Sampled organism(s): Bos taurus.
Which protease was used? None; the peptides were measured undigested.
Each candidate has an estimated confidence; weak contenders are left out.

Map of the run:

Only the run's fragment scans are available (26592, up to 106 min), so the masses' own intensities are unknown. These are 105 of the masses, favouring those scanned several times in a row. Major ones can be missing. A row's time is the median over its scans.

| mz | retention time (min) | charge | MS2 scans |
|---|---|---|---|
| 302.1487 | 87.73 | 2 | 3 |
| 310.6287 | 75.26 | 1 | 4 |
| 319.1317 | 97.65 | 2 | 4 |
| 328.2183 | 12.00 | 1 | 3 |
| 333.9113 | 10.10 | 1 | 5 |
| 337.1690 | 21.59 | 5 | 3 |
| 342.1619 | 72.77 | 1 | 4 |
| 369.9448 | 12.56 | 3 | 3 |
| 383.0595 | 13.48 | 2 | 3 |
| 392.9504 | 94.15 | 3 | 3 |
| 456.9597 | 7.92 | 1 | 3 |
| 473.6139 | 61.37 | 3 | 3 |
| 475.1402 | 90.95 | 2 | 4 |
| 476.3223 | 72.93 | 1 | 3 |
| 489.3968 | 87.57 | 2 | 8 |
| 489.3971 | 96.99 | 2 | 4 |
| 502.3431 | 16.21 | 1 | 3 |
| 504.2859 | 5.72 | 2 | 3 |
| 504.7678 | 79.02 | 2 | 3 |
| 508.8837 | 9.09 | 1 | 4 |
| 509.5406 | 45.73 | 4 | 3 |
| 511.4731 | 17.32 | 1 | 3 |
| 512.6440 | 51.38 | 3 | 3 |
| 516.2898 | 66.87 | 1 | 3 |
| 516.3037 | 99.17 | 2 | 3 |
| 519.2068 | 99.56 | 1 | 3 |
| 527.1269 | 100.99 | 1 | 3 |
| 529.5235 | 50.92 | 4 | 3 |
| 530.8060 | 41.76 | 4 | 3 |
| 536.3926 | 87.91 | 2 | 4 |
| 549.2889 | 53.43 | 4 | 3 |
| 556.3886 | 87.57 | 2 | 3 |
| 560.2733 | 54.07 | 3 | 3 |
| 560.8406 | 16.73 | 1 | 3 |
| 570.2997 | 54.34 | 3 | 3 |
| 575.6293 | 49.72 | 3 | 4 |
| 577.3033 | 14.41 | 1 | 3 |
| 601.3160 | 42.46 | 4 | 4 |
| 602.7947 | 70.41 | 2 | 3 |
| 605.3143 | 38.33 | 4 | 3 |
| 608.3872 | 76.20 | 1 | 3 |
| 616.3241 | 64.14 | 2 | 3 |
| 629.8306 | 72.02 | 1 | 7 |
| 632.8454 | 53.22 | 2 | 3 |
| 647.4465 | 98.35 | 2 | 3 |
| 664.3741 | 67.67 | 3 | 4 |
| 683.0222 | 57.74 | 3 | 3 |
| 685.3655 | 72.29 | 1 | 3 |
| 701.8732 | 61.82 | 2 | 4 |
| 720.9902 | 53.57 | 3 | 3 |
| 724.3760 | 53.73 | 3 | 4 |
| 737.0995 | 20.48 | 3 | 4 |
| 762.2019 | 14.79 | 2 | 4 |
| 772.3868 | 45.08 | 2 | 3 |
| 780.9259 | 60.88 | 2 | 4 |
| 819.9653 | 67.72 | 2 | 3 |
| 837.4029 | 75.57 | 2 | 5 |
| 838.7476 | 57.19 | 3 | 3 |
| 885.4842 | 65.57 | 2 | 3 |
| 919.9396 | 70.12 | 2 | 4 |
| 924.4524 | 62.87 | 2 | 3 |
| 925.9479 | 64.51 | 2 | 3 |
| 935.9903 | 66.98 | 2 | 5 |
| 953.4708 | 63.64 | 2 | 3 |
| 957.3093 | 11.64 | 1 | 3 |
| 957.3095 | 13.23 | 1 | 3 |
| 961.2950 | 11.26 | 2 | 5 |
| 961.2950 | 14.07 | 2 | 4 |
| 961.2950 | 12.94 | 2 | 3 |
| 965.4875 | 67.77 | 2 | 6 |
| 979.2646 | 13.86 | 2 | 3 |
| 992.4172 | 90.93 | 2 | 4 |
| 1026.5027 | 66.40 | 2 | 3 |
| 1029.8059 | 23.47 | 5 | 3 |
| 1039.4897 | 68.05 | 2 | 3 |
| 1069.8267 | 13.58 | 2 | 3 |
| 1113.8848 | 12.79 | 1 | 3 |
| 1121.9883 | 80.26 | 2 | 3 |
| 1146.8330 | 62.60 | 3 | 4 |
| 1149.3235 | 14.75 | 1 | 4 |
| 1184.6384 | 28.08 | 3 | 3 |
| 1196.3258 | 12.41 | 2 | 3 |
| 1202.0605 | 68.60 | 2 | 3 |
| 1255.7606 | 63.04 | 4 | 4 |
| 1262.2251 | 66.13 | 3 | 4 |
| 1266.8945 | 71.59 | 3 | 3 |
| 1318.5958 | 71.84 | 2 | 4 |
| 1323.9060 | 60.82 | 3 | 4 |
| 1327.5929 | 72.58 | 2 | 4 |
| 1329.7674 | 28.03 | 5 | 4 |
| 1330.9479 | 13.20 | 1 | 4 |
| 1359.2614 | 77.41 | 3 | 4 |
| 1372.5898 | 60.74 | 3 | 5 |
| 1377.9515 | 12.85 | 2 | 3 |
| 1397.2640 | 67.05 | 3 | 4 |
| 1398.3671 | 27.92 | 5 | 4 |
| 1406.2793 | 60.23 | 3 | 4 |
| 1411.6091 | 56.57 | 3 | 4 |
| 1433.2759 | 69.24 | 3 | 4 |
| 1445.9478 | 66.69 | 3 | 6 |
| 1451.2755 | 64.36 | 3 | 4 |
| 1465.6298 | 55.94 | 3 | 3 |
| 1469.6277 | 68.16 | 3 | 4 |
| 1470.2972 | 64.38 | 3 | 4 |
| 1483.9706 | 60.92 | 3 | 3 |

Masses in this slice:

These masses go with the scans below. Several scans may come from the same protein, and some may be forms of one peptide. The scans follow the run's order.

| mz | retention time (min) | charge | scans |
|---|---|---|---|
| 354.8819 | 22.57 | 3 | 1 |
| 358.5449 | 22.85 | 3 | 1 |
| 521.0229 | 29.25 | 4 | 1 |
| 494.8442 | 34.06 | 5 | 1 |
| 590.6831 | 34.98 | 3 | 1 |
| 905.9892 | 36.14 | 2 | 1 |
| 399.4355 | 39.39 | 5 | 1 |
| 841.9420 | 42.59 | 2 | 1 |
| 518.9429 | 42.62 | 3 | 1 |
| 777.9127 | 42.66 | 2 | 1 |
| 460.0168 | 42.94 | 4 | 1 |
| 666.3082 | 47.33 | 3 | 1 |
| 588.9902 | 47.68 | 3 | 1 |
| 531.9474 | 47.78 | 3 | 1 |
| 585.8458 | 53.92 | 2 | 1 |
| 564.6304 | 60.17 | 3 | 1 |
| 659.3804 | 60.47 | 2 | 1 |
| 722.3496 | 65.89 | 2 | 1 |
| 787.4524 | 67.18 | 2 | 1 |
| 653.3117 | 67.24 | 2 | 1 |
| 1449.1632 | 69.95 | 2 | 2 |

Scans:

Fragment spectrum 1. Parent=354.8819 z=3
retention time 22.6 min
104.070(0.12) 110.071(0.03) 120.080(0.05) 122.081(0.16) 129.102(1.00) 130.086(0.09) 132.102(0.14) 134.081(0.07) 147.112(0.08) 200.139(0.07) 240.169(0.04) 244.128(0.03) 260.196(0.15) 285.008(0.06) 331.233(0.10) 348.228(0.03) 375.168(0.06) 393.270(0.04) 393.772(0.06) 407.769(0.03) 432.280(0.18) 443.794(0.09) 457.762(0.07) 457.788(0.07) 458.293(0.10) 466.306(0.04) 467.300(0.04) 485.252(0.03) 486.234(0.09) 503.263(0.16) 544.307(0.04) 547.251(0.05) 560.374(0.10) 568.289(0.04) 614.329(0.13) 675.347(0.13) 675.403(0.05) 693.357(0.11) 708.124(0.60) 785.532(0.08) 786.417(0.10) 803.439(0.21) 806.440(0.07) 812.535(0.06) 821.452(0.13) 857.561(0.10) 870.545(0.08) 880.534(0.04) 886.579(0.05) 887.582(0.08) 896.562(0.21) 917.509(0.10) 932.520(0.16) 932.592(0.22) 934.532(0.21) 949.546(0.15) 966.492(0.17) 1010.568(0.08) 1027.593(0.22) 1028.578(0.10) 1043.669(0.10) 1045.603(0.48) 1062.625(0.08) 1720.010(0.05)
Identified fragments:
  132.10 y1
  260.20 y2
  331.23 y3
  432.28 y4
  560.37 y5
  675.40 y6
  806.44 y7
  934.53 y8
  129.10 b2²⁺
  503.26 b4
  803.44 b7
  917.51 y8-NH3
  240.17 b2-NH3
  485.25 b4-H2O
  486.23 b4-NH3
  614.33 b5-NH3
  786.42 b7-NH3
  457.76 b8-NH3²⁺
  1062.63 parent
  375.17 int. KMD
Call: KKMDKTAKL (99%)

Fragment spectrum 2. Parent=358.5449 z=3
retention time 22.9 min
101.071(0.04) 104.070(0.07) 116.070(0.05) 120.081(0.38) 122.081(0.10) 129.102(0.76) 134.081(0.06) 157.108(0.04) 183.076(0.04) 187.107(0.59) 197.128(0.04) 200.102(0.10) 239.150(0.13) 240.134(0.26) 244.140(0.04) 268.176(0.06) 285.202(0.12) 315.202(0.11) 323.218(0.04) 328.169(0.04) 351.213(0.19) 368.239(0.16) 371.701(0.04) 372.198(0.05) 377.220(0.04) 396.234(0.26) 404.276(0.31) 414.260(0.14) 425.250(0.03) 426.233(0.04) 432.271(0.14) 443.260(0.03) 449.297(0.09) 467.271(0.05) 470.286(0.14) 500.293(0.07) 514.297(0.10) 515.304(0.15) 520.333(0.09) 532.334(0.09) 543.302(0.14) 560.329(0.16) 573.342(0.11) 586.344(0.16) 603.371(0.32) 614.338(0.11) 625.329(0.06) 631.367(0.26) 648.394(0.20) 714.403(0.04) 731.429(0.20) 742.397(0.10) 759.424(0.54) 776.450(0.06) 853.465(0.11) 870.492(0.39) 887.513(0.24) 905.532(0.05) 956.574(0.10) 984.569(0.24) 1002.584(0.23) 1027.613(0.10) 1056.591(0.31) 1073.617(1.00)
Identified fragments:
  187.11 y2
  315.20 y3
  443.26 y4
  514.30 y5
  285.20 b2
  432.27 b3
  560.33 b4
  631.37 b5
  759.42 b6
  887.51 b7
  984.57 b8
  425.25 y4-H2O
  426.23 y4-NH3
  625.33 y6-NH3
  268.18 b2-NH3
  414.26 b3-H2O
  543.30 b4-NH3
  614.34 b5-NH3
  742.40 b6-NH3
  371.70 b6-NH3²⁺
  870.49 b7-NH3
  404.28 a3
  532.33 a4
  603.37 a5
  731.43 a6
  956.57 a8
  1073.62 parent
  200.10 int. QA
  101.07 Imm-Q
  120.08 Imm-F
Call: RKFQAQKPA (99%)

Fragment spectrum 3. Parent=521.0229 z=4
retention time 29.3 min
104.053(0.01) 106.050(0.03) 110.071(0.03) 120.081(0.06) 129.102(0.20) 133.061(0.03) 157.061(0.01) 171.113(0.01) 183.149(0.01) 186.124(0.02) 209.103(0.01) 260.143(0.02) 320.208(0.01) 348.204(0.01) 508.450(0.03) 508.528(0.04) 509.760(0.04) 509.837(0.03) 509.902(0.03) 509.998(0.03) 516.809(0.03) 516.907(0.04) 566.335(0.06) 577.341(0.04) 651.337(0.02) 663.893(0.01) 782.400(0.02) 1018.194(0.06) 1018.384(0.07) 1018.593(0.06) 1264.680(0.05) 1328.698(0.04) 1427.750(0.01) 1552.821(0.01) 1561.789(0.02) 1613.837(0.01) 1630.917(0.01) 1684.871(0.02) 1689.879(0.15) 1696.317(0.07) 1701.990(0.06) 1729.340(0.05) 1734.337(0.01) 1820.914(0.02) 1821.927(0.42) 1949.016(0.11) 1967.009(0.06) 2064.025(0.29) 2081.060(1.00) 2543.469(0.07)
Identified fragments:
  133.06 y1
  1427.75 y11
  1613.84 y12
  1684.87 y13
  1821.93 y14
  260.14 b2
  1820.91 b14
  1949.02 b15
  2081.06 parent
  104.05 Imm-M
  110.07 Imm-H
Call: MKHAWKNYKRYAWGKN (90%)

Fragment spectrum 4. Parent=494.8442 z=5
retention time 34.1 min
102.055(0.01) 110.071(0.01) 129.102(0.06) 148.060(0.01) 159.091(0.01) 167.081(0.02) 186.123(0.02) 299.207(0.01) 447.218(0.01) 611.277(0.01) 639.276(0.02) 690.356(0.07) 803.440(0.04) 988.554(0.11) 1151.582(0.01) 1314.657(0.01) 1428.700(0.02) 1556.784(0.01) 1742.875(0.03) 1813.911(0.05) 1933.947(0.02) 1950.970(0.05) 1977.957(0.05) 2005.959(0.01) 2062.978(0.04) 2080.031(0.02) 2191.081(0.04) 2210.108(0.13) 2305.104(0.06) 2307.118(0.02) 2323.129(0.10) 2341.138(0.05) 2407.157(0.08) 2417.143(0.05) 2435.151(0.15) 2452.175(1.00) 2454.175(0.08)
Identified fragments:
  148.06 y1
  447.22 y4
  1314.66 y10
  1428.70 y11
  1556.78 y12
  1742.88 y13
  1813.91 y14
  1950.97 y15
  2210.11 y17
  2341.14 y18
  2323.13 b18
  1933.95 y15-NH3
  639.28 b5-H2O
  2005.96 b15-H2O
  2062.98 b16-H2O
  2191.08 b17-H2O
  2305.10 b18-H2O
  102.06 a1
  110.07 Imm-H
  159.09 Imm-W
Call: EMMKHAWKNYKRYAWGKNE (99%)

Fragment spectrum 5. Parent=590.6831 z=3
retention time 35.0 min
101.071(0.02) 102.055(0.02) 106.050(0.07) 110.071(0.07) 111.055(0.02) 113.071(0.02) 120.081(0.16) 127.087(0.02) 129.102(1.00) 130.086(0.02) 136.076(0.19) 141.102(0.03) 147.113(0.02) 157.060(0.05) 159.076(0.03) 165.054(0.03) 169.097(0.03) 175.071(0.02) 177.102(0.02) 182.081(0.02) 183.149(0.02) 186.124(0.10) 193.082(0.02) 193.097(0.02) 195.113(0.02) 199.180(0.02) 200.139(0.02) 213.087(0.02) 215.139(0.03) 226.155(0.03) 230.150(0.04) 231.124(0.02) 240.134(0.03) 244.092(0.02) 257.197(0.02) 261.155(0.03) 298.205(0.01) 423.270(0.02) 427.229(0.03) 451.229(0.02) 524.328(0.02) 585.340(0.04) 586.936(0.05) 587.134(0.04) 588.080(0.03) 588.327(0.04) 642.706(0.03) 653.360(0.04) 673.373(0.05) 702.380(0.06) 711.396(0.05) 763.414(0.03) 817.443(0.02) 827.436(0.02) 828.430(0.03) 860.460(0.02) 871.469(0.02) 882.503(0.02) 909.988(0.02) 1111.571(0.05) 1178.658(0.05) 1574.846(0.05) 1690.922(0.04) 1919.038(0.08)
Identified fragments: no assignments
Call: no reliable match

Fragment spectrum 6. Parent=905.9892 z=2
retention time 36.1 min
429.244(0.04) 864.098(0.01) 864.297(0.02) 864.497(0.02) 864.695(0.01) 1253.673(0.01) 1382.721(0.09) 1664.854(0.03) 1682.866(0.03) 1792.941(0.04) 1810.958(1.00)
Identified fragments:
  429.24 y4
  1682.87 y15
  1253.67 b11
  1382.72 b12
  1664.85 b15
  1810.96 parent
Call: KGELEIQRDALEPGQK (90%)

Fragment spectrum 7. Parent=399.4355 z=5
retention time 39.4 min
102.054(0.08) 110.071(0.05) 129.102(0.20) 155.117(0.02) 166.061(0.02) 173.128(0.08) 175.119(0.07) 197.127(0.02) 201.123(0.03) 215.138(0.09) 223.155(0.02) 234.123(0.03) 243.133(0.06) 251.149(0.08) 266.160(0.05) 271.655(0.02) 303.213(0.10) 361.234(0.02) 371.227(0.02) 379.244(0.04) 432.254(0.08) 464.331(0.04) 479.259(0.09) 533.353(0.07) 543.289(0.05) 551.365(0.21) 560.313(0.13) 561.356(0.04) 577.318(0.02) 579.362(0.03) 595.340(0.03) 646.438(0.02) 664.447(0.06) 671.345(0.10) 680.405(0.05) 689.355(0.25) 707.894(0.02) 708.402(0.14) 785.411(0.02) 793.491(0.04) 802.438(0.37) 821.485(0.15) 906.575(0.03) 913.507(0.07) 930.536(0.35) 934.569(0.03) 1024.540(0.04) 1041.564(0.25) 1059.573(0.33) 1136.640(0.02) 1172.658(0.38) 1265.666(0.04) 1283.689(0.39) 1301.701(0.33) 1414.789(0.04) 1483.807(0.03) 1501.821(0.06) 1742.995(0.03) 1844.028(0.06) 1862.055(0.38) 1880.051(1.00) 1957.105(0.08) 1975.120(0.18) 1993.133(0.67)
Identified fragments:
  175.12 y1
  303.21 y2
  432.25 y3
  560.31 y4
  689.36 y5
  802.44 y6
  930.54 y7
  1059.57 y8
  1172.66 y9
  1301.70 y10
  1414.79 y11
  707.89 y11²⁺
  1501.82 y12
  1743.00 y14
  1880.05 y15
  251.15 b2
  379.24 b3
  579.36 b5
  821.49 b7
  934.57 b8
  543.29 y4-NH3
  271.66 y4-H2O²⁺
  671.35 y5-H2O
  785.41 y6-NH3
  913.51 y7-NH3
  1041.56 y8-H2O
  1283.69 y10-H2O
  1483.81 y12-H2O
  1862.06 y15-H2O
  361.23 b3-H2O
  223.16 a2
  551.37 a5
  793.49 a7
  906.58 a8
  1993.13 parent
  173.13 int. LS-CO
  201.12 int. LS
  215.14 int. LE-CO
  243.13 int. LE
  266.16 int. HK
  371.23 int. IEK
  102.05 Imm-E
  110.07 Imm-H
Call: LHKLSLEIEKLEQEKR (99%)

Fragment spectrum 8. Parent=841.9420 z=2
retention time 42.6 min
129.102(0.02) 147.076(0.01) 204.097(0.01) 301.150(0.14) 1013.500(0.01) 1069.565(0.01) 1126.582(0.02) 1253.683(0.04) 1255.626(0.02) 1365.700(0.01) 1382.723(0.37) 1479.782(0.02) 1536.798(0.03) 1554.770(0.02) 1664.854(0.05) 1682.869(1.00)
Compared with scan 6, the neutral mass is about 128.09 Da lighter. The peaks in common include scan 6's b11 and b12. Shifted by that mass: scan 6's y4 to 301.15 (y3 here), y15 to 1554.77 (y14 here).
Identified fragments:
  147.08 y1
  204.10 y2
  301.15 y3
  1013.50 y9
  1126.58 y10
  1255.63 y11
  1554.77 y14
  1069.57 b9
  1253.68 b11
  1382.72 b12
  1479.78 b13
  1536.80 b14
  1365.70 b12-NH3
  1682.87 parent
Call: KGELEIQRDALEPGQ (99%)

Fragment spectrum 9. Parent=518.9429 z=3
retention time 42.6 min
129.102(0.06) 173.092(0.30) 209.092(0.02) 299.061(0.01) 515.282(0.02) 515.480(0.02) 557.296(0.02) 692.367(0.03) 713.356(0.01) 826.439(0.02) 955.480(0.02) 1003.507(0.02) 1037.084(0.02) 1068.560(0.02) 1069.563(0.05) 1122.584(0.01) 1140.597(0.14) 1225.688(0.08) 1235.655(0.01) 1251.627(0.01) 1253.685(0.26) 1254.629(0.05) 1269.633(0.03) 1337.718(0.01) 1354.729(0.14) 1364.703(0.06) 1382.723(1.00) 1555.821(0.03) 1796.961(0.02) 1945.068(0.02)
Against scan 8, the neutral mass is about 128.06 Da lighter. Shared peaks include that scan's b9, b11 and b12. Shifted by that mass: that scan's y3 to 173.09 (y2 here).
Identified fragments:
  173.09 y2
  557.30 b5
  1069.56 b9
  1140.60 b10
  1253.69 b11
  1382.72 b12
  1122.58 b10-H2O
  1364.70 b12-H2O
  1225.69 a11
  1354.73 a12
Call: KGELEIQRDALEPG (90%)

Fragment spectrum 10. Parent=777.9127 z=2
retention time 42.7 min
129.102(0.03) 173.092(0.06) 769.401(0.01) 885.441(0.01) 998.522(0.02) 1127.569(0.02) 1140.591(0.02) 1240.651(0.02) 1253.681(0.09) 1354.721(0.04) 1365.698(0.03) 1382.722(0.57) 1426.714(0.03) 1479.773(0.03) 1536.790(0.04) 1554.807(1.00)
Same neutral mass as scan 9, at another charge and at about the same time. The peaks in common include that scan's b10, b11, b12 and y2.
Identified fragments:
  173.09 y2
  885.44 y8
  998.52 y9
  1127.57 y10
  1240.65 y11
  1426.71 y13
  1140.59 b10
  1253.68 b11
  1382.72 b12
  1479.77 b13
  1365.70 b12-NH3
  1354.72 a12
  769.40 parent-NH3²⁺
  1554.81 parent
Call: KGELEIQRDALEPG (99%)

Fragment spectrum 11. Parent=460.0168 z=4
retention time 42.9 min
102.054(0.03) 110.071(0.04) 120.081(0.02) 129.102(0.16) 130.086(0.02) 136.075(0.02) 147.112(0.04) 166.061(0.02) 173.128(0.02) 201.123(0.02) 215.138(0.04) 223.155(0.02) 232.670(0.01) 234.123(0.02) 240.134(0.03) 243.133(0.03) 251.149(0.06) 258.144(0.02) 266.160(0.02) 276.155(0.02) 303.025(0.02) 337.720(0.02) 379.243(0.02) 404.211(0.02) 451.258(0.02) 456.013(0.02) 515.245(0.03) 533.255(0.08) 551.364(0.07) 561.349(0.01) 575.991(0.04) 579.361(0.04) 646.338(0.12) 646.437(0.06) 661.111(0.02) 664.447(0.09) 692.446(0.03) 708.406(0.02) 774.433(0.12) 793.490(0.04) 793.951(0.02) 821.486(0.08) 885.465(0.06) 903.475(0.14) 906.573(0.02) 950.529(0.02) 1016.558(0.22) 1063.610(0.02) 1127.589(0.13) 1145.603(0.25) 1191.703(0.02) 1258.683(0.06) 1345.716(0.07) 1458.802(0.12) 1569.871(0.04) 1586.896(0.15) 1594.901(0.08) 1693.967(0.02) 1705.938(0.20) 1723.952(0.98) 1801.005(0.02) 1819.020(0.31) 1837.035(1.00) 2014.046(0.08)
Compared with scan 7, this peptide measures about 156.10 Da lighter. Shared peaks include that scan's b2, b3, b5 and b7. Moved by the same mass: scan 7's y2 to 147.11 (y1 here), y3 to 276.16 (y2 here), y4 to 404.21 (y3 here), y5 to 533.26 (y4 here), y6 to 646.34 (y5 here).
Identified fragments:
  147.11 y1
  276.16 y2
  404.21 y3
  533.26 y4
  646.34 y5
  774.43 y6
  903.48 y7
  1016.56 y8
  1145.60 y9
  1258.68 y10
  1345.72 y11
  1458.80 y12
  1586.90 y13
  793.95 y13²⁺
  1723.95 y14
  251.15 b2
  379.24 b3
  579.36 b5
  692.45 b6
  821.49 b7
  1063.61 b9
  1191.70 b10
  129.10 y1-H2O
  130.09 y1-NH3
  258.14 y2-H2O
  515.25 y4-H2O
  885.47 y7-H2O
  1127.59 y9-H2O
  1569.87 y13-NH3
  1705.94 y14-H2O
  561.35 b5-H2O
  337.72 b6-H2O²⁺
  223.16 a2
  551.36 a5
  664.45 a6
  793.49 a7
  1837.04 parent
  173.13 int. LS-CO
  201.12 int. LS
  215.14 int. LE-CO
  243.13 int. LE
  266.16 int. HK
  102.05 Imm-E
  110.07 Imm-H
Call: LHKLSLEIEKLEQEK (99%)

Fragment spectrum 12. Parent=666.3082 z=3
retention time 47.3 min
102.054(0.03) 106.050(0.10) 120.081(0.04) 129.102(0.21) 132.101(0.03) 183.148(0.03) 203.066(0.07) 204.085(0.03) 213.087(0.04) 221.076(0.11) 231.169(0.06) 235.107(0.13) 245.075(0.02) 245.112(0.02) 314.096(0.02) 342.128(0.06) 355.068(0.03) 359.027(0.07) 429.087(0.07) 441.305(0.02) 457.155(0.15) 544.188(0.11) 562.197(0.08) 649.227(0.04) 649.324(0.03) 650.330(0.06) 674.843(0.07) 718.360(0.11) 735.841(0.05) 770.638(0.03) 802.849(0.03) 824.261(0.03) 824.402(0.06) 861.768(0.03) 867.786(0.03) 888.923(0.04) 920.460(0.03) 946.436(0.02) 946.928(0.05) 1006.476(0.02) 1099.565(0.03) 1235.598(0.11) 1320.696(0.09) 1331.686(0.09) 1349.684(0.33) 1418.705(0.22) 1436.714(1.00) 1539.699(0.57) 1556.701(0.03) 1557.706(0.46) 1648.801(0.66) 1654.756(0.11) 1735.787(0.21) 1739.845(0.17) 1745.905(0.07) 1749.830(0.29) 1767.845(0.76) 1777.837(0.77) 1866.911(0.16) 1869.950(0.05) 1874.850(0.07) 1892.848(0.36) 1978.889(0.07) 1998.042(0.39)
Identified fragments:
  106.05 y1
  221.08 y2
  562.20 y5
  649.23 y6
  1235.60 b10
  674.84 b11²⁺
  718.36 b12²⁺
  824.40 b14²⁺
  888.92 b15²⁺
  946.44 b16²⁺
  203.07 y2-H2O
  544.19 y5-H2O
  1418.71 b12-NH3
  1874.85 b16-NH3
  102.05 Imm-E
  120.08 Imm-F
Call: [Acetyl]-MKKAEMGRFNISPDEDS (90%)

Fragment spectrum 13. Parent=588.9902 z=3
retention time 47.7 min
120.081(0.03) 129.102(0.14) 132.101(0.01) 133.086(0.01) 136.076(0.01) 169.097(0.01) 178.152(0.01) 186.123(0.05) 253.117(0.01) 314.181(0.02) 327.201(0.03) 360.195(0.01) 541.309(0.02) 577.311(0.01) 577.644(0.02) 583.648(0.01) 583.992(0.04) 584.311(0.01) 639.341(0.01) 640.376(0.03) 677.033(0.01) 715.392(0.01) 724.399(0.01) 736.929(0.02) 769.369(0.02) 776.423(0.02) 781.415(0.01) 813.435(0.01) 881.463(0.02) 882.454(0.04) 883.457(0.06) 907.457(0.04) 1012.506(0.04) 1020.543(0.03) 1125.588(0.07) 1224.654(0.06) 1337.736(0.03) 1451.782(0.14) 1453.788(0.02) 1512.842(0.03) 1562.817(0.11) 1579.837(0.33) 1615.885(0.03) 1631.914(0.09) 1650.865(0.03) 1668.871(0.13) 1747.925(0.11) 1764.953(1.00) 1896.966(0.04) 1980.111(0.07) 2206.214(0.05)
Identified fragments:
  253.12 y2
  881.46 y7
  1012.51 y8
  1125.59 y9
  1224.65 y10
  1337.74 y11
  1451.78 y12
  1579.84 y13
  186.12 b2
  314.18 b3
  541.31 b5
  640.38 b6
  1512.84 b13
  1562.82 y13-NH3
  781.42 y13-H2O²⁺
  169.10 b2-NH3
  1764.95 parent
  327.20 int. NLV
  120.08 Imm-F
Call: GKQNLVIMGRKTWFS (99%)

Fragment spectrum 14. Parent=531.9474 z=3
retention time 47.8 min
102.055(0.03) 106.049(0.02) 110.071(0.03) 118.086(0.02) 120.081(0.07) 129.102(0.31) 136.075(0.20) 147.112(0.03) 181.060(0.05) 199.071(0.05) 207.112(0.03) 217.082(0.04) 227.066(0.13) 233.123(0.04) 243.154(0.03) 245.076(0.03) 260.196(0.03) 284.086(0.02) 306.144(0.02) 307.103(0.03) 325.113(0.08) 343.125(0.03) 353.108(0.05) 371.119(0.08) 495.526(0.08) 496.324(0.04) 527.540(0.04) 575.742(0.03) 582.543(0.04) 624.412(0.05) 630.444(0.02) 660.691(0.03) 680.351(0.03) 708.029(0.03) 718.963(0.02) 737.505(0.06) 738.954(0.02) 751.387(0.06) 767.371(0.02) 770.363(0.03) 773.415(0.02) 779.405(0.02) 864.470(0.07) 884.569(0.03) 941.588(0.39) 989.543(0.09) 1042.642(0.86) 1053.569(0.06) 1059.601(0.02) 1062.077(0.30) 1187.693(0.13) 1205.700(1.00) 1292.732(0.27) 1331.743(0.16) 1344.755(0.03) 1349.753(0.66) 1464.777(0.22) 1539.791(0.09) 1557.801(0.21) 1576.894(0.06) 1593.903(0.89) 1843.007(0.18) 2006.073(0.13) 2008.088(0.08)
Identified fragments:
  147.11 y1
  260.20 y2
  496.32 y4
  624.41 y5
  737.51 y6
  884.57 y7
  941.59 y8
  1042.64 y9
  1205.70 y10
  1292.73 y11
  1349.75 y12
  1464.78 y13
  245.08 b2
  129.10 y1-H2O
  1187.69 y10-H2O
  1331.74 y12-H2O
  227.07 b2-H2O
  284.09 b3-H2O
  371.12 b4-H2O
  102.06 a1
  217.08 a2
  306.14 int. TGF
  110.07 Imm-H
  120.08 Imm-F
  136.08 Imm-Y
Call: EDGSYTGFIKVHLK (99%)

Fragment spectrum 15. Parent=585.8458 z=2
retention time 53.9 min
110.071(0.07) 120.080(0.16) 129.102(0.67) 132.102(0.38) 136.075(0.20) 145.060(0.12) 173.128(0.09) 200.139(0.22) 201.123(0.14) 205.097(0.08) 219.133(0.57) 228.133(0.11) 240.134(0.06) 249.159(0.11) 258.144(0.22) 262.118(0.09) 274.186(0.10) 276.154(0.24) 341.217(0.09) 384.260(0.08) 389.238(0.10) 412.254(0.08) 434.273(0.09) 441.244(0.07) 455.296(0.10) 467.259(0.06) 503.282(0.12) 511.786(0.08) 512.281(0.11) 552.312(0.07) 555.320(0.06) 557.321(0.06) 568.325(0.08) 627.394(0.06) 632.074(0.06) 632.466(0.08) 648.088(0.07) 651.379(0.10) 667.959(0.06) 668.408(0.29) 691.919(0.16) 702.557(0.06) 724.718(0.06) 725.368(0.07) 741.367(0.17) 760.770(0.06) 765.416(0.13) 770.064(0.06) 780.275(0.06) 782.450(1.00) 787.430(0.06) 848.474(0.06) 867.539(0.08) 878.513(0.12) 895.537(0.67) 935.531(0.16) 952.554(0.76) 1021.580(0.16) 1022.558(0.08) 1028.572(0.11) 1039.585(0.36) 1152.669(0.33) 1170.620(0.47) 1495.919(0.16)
Identified fragments:
  132.10 y1
  219.13 y2
  276.15 y3
  389.24 y4
  503.28 y5
  787.43 y8
  200.14 b2
  384.26 b4
  455.30 b5
  668.41 b7
  782.45 b8
  895.54 b9
  952.55 b10
  1039.59 b11
  201.12 y2-H2O
  258.14 y3-H2O
  552.31 b6-NH3
  651.38 b7-NH3
  765.42 b8-NH3
  878.51 b9-NH3
  935.53 b10-NH3
  1021.58 b11-H2O
  1022.56 b11-NH3
  511.79 b11-NH3²⁺
  867.54 a9
  145.06 int. GS
  228.13 int. NI
  441.24 int. NVNI
Call: AKALANVNIGSL (99%)

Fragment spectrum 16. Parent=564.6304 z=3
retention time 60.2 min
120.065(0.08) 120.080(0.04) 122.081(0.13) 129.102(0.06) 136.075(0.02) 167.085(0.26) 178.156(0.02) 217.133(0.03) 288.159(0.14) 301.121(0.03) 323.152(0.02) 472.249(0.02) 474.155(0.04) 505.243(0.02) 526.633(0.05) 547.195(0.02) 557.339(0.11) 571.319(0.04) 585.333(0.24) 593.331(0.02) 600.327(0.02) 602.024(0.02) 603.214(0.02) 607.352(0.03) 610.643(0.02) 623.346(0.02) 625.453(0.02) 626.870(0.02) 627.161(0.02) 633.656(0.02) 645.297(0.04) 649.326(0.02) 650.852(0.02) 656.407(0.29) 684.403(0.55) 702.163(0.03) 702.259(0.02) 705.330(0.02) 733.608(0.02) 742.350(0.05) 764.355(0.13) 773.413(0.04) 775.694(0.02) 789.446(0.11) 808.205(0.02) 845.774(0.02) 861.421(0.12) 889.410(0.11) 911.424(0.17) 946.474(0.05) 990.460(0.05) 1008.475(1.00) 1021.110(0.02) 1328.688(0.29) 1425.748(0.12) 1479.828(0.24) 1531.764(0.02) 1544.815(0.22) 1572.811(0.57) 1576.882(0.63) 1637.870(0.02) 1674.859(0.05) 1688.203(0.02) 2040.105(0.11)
Identified fragments:
  120.07 y1
  649.33 y5
  764.36 y6
  911.42 y7
  1008.48 y8
  472.25 b4
  585.33 b5
  684.40 b6
  600.33 b10²⁺
  1328.69 b11
  1425.75 b12
  1572.81 b13
  990.46 y8-H2O
  557.34 a5
  656.41 a6
  1544.82 a13
  645.30 int. PFDRE
  742.35 int. PFDREP
  120.08 Imm-F
Call: LDRSLVPFDREPFT (99%)

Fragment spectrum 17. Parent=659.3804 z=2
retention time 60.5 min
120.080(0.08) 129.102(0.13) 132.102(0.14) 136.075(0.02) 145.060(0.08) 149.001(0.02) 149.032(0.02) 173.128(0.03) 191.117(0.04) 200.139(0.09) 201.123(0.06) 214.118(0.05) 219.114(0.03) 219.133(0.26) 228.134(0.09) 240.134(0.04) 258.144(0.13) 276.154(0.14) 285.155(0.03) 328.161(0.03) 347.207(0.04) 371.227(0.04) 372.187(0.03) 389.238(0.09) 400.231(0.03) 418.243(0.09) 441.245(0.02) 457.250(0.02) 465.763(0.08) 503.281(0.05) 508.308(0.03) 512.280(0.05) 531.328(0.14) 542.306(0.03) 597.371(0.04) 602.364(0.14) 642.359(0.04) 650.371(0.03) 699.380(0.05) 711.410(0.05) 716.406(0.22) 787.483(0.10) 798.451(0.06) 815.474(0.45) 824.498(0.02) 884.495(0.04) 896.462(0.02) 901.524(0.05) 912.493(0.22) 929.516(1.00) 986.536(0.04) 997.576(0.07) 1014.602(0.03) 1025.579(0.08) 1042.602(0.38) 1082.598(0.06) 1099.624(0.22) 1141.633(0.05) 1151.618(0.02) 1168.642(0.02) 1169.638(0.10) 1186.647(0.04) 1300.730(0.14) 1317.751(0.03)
Against scan 15, this peptide measures about 147.07 Da heavier. Shared peaks include that scan's y1, y2, y3, y4 and y5. Shifted by that mass: that scan's b2 to 347.21 (b3 here), b4 to 531.33 (b5 here), b5 to 602.36 (b6 here), b7 to 815.47 (b8 here), b8 to 929.52 (b9 here).
Identified fragments:
  132.10 y1
  219.13 y2
  276.15 y3
  389.24 y4
  503.28 y5
  219.11 b2
  347.21 b3
  418.24 b4
  531.33 b5
  602.36 b6
  716.41 b7
  815.47 b8
  929.52 b9
  1042.60 b10
  1099.62 b11
  1186.65 b12
  201.12 y2-H2O
  258.14 y3-H2O
  371.23 y4-H2O
  400.23 b4-H2O
  699.38 b7-NH3
  798.45 b8-NH3
  912.49 b9-NH3
  1025.58 b10-NH3
  1082.60 b11-NH3
  1168.64 b12-H2O
  191.12 a2
  787.48 a8
  901.52 a9
  1014.60 a10
  650.37 parent-H2O²⁺
  1317.75 parent
  145.06 int. GS
  200.14 int. AK
  214.12 int. NV
  228.13 int. NI
  285.16 int. ANV
  328.16 int. NVN
  372.19 int. NIGS
  441.25 int. NVNI
  120.08 Imm-F
Call: FAKALANVNIGSL (99%)

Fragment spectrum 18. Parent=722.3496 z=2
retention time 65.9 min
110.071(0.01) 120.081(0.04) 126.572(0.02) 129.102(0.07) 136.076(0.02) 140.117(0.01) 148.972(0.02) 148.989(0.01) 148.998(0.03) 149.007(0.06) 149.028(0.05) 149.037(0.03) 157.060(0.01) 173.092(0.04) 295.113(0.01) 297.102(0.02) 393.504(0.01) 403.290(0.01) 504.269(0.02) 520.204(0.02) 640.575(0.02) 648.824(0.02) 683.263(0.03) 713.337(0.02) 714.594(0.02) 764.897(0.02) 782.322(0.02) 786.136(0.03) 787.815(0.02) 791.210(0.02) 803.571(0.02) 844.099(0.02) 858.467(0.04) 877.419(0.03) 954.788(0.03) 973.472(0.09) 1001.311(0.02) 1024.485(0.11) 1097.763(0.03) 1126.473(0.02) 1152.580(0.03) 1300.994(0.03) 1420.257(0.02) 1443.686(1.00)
Identified fragments:
  877.42 b8
  1024.49 b9
  1152.58 b10
  713.34 parent-H2O²⁺
  1443.69 parent
  120.08 Imm-F
  136.08 Imm-Y
Call: KYAGQDDVFKCLG (90%)

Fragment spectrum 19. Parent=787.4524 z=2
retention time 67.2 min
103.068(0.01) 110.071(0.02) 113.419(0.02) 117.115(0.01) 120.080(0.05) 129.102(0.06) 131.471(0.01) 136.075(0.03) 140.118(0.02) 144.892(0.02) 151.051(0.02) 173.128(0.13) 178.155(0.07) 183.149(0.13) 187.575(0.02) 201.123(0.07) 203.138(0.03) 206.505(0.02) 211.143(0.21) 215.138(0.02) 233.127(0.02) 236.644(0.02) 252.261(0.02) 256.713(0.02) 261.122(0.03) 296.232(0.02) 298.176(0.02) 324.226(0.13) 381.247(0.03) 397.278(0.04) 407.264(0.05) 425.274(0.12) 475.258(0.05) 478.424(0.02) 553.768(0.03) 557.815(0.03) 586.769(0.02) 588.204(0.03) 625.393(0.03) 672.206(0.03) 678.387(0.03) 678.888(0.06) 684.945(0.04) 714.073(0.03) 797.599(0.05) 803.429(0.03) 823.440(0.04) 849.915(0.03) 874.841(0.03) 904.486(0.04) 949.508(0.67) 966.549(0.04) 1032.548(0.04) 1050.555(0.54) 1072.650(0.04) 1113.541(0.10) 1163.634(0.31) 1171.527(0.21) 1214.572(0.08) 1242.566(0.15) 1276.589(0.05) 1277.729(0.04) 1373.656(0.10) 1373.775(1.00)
Identified fragments: no assignments
Call: no reliable match

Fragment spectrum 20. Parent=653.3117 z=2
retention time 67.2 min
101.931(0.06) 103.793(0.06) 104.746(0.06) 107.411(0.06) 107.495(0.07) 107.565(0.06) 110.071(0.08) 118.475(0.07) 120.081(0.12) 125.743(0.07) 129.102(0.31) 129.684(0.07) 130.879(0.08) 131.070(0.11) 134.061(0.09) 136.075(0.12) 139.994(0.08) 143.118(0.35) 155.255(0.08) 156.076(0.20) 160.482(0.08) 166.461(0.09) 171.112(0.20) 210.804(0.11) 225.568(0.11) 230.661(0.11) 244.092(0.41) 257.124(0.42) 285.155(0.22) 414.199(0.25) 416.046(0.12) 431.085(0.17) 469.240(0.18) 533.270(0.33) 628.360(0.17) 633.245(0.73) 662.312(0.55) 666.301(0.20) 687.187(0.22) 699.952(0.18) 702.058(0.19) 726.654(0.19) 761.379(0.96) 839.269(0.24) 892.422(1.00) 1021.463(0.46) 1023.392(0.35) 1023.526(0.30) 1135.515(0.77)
Identified fragments:
  156.08 y1
  257.12 y2
  533.27 y4
  662.31 y5
  761.38 y6
  892.42 y7
  1021.46 y8
  1135.52 y9
  171.11 b2
  285.16 b3
  414.20 b4
  143.12 a2
  244.09 int. NE
  110.07 Imm-H
  136.08 Imm-Y
Call: GLNEMVEYITH (99%)

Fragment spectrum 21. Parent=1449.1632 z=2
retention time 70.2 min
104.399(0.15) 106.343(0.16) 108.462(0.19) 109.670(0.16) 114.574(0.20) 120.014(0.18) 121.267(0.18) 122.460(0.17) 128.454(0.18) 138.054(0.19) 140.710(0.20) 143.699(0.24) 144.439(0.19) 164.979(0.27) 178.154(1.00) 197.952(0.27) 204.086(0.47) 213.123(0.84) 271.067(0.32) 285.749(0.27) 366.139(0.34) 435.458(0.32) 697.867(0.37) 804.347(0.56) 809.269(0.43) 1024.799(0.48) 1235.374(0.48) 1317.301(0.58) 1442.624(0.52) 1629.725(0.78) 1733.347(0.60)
Identified fragments: no assignments
Call: no peptide assigned

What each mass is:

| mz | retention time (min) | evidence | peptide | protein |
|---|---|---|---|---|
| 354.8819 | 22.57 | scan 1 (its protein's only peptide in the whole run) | KKMDKTAKL | DDX24 (rests on one peptide) |
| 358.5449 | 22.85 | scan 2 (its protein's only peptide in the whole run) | RKFQAQKPA | Leydig cell tumor 10 kDa protein homolog (Q148I0) (rests on one peptide) |
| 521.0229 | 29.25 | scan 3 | MKHAWKNYKRYAWGKN | MAN1A1 |
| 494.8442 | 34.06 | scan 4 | EMMKHAWKNYKRYAWGKNE | MAN1A1 |
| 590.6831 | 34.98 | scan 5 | no label | - |
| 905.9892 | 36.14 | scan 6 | KGELEIQRDALEPGQK | APRT |
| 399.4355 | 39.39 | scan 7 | LHKLSLEIEKLEQEKR | Sushi domain-containing protein (G3N0S9) |
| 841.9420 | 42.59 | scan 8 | KGELEIQRDALEPGQ | APRT |
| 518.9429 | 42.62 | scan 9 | KGELEIQRDALEPG | APRT |
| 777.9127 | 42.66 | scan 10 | KGELEIQRDALEPG | APRT |
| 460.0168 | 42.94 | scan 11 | LHKLSLEIEKLEQEK | Sushi domain-containing protein (G3N0S9) |
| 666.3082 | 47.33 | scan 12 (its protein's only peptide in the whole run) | [Acetyl]-MKKAEMGRFNISPDEDS | SLC38A2 (rests on one peptide) |
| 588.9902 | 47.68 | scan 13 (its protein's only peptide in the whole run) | GKQNLVIMGRKTWFS | DHFR (rests on one peptide) |
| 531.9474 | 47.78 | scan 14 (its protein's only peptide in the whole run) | EDGSYTGFIKVHLK | RASSF5 (rests on one peptide) |
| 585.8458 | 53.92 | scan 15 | AKALANVNIGSL | RPLP1 |
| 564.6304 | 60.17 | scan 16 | LDRSLVPFDREPFT | LCP2 |
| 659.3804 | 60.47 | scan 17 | FAKALANVNIGSL | RPLP1 |
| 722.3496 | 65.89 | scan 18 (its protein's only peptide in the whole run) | KYAGQDDVFKCLG | KIF13B (rests on one peptide) |
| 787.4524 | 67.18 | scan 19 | no label | - |
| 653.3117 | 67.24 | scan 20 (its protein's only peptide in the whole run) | GLNEMVEYITH | PPP2R5D (rests on one peptide) |
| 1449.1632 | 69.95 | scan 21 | no label | - |

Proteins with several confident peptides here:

- Scans 3 and 4: 2 peptides of alpha-1,2-Mannosidase (MAN1A1, A0AAA9RSE0). These scans cover residues 291-309 of its 743 residues.
- Scans 6, 8, 9 and 10: 3 peptides of Adenine phosphoribosyltransferase (APRT, Q56JW4). These scans cover residues 107-122 of its 180 residues.
- Scans 7 and 11: 2 peptides of Sushi domain-containing protein (G3N0S9). These scans cover residues 172-187 of its 192 residues.
- Scans 15 and 17: 2 peptides of Large ribosomal subunit protein P1 (RPLP1, Q56K14). These scans cover residues 47-59 of its 114 residues.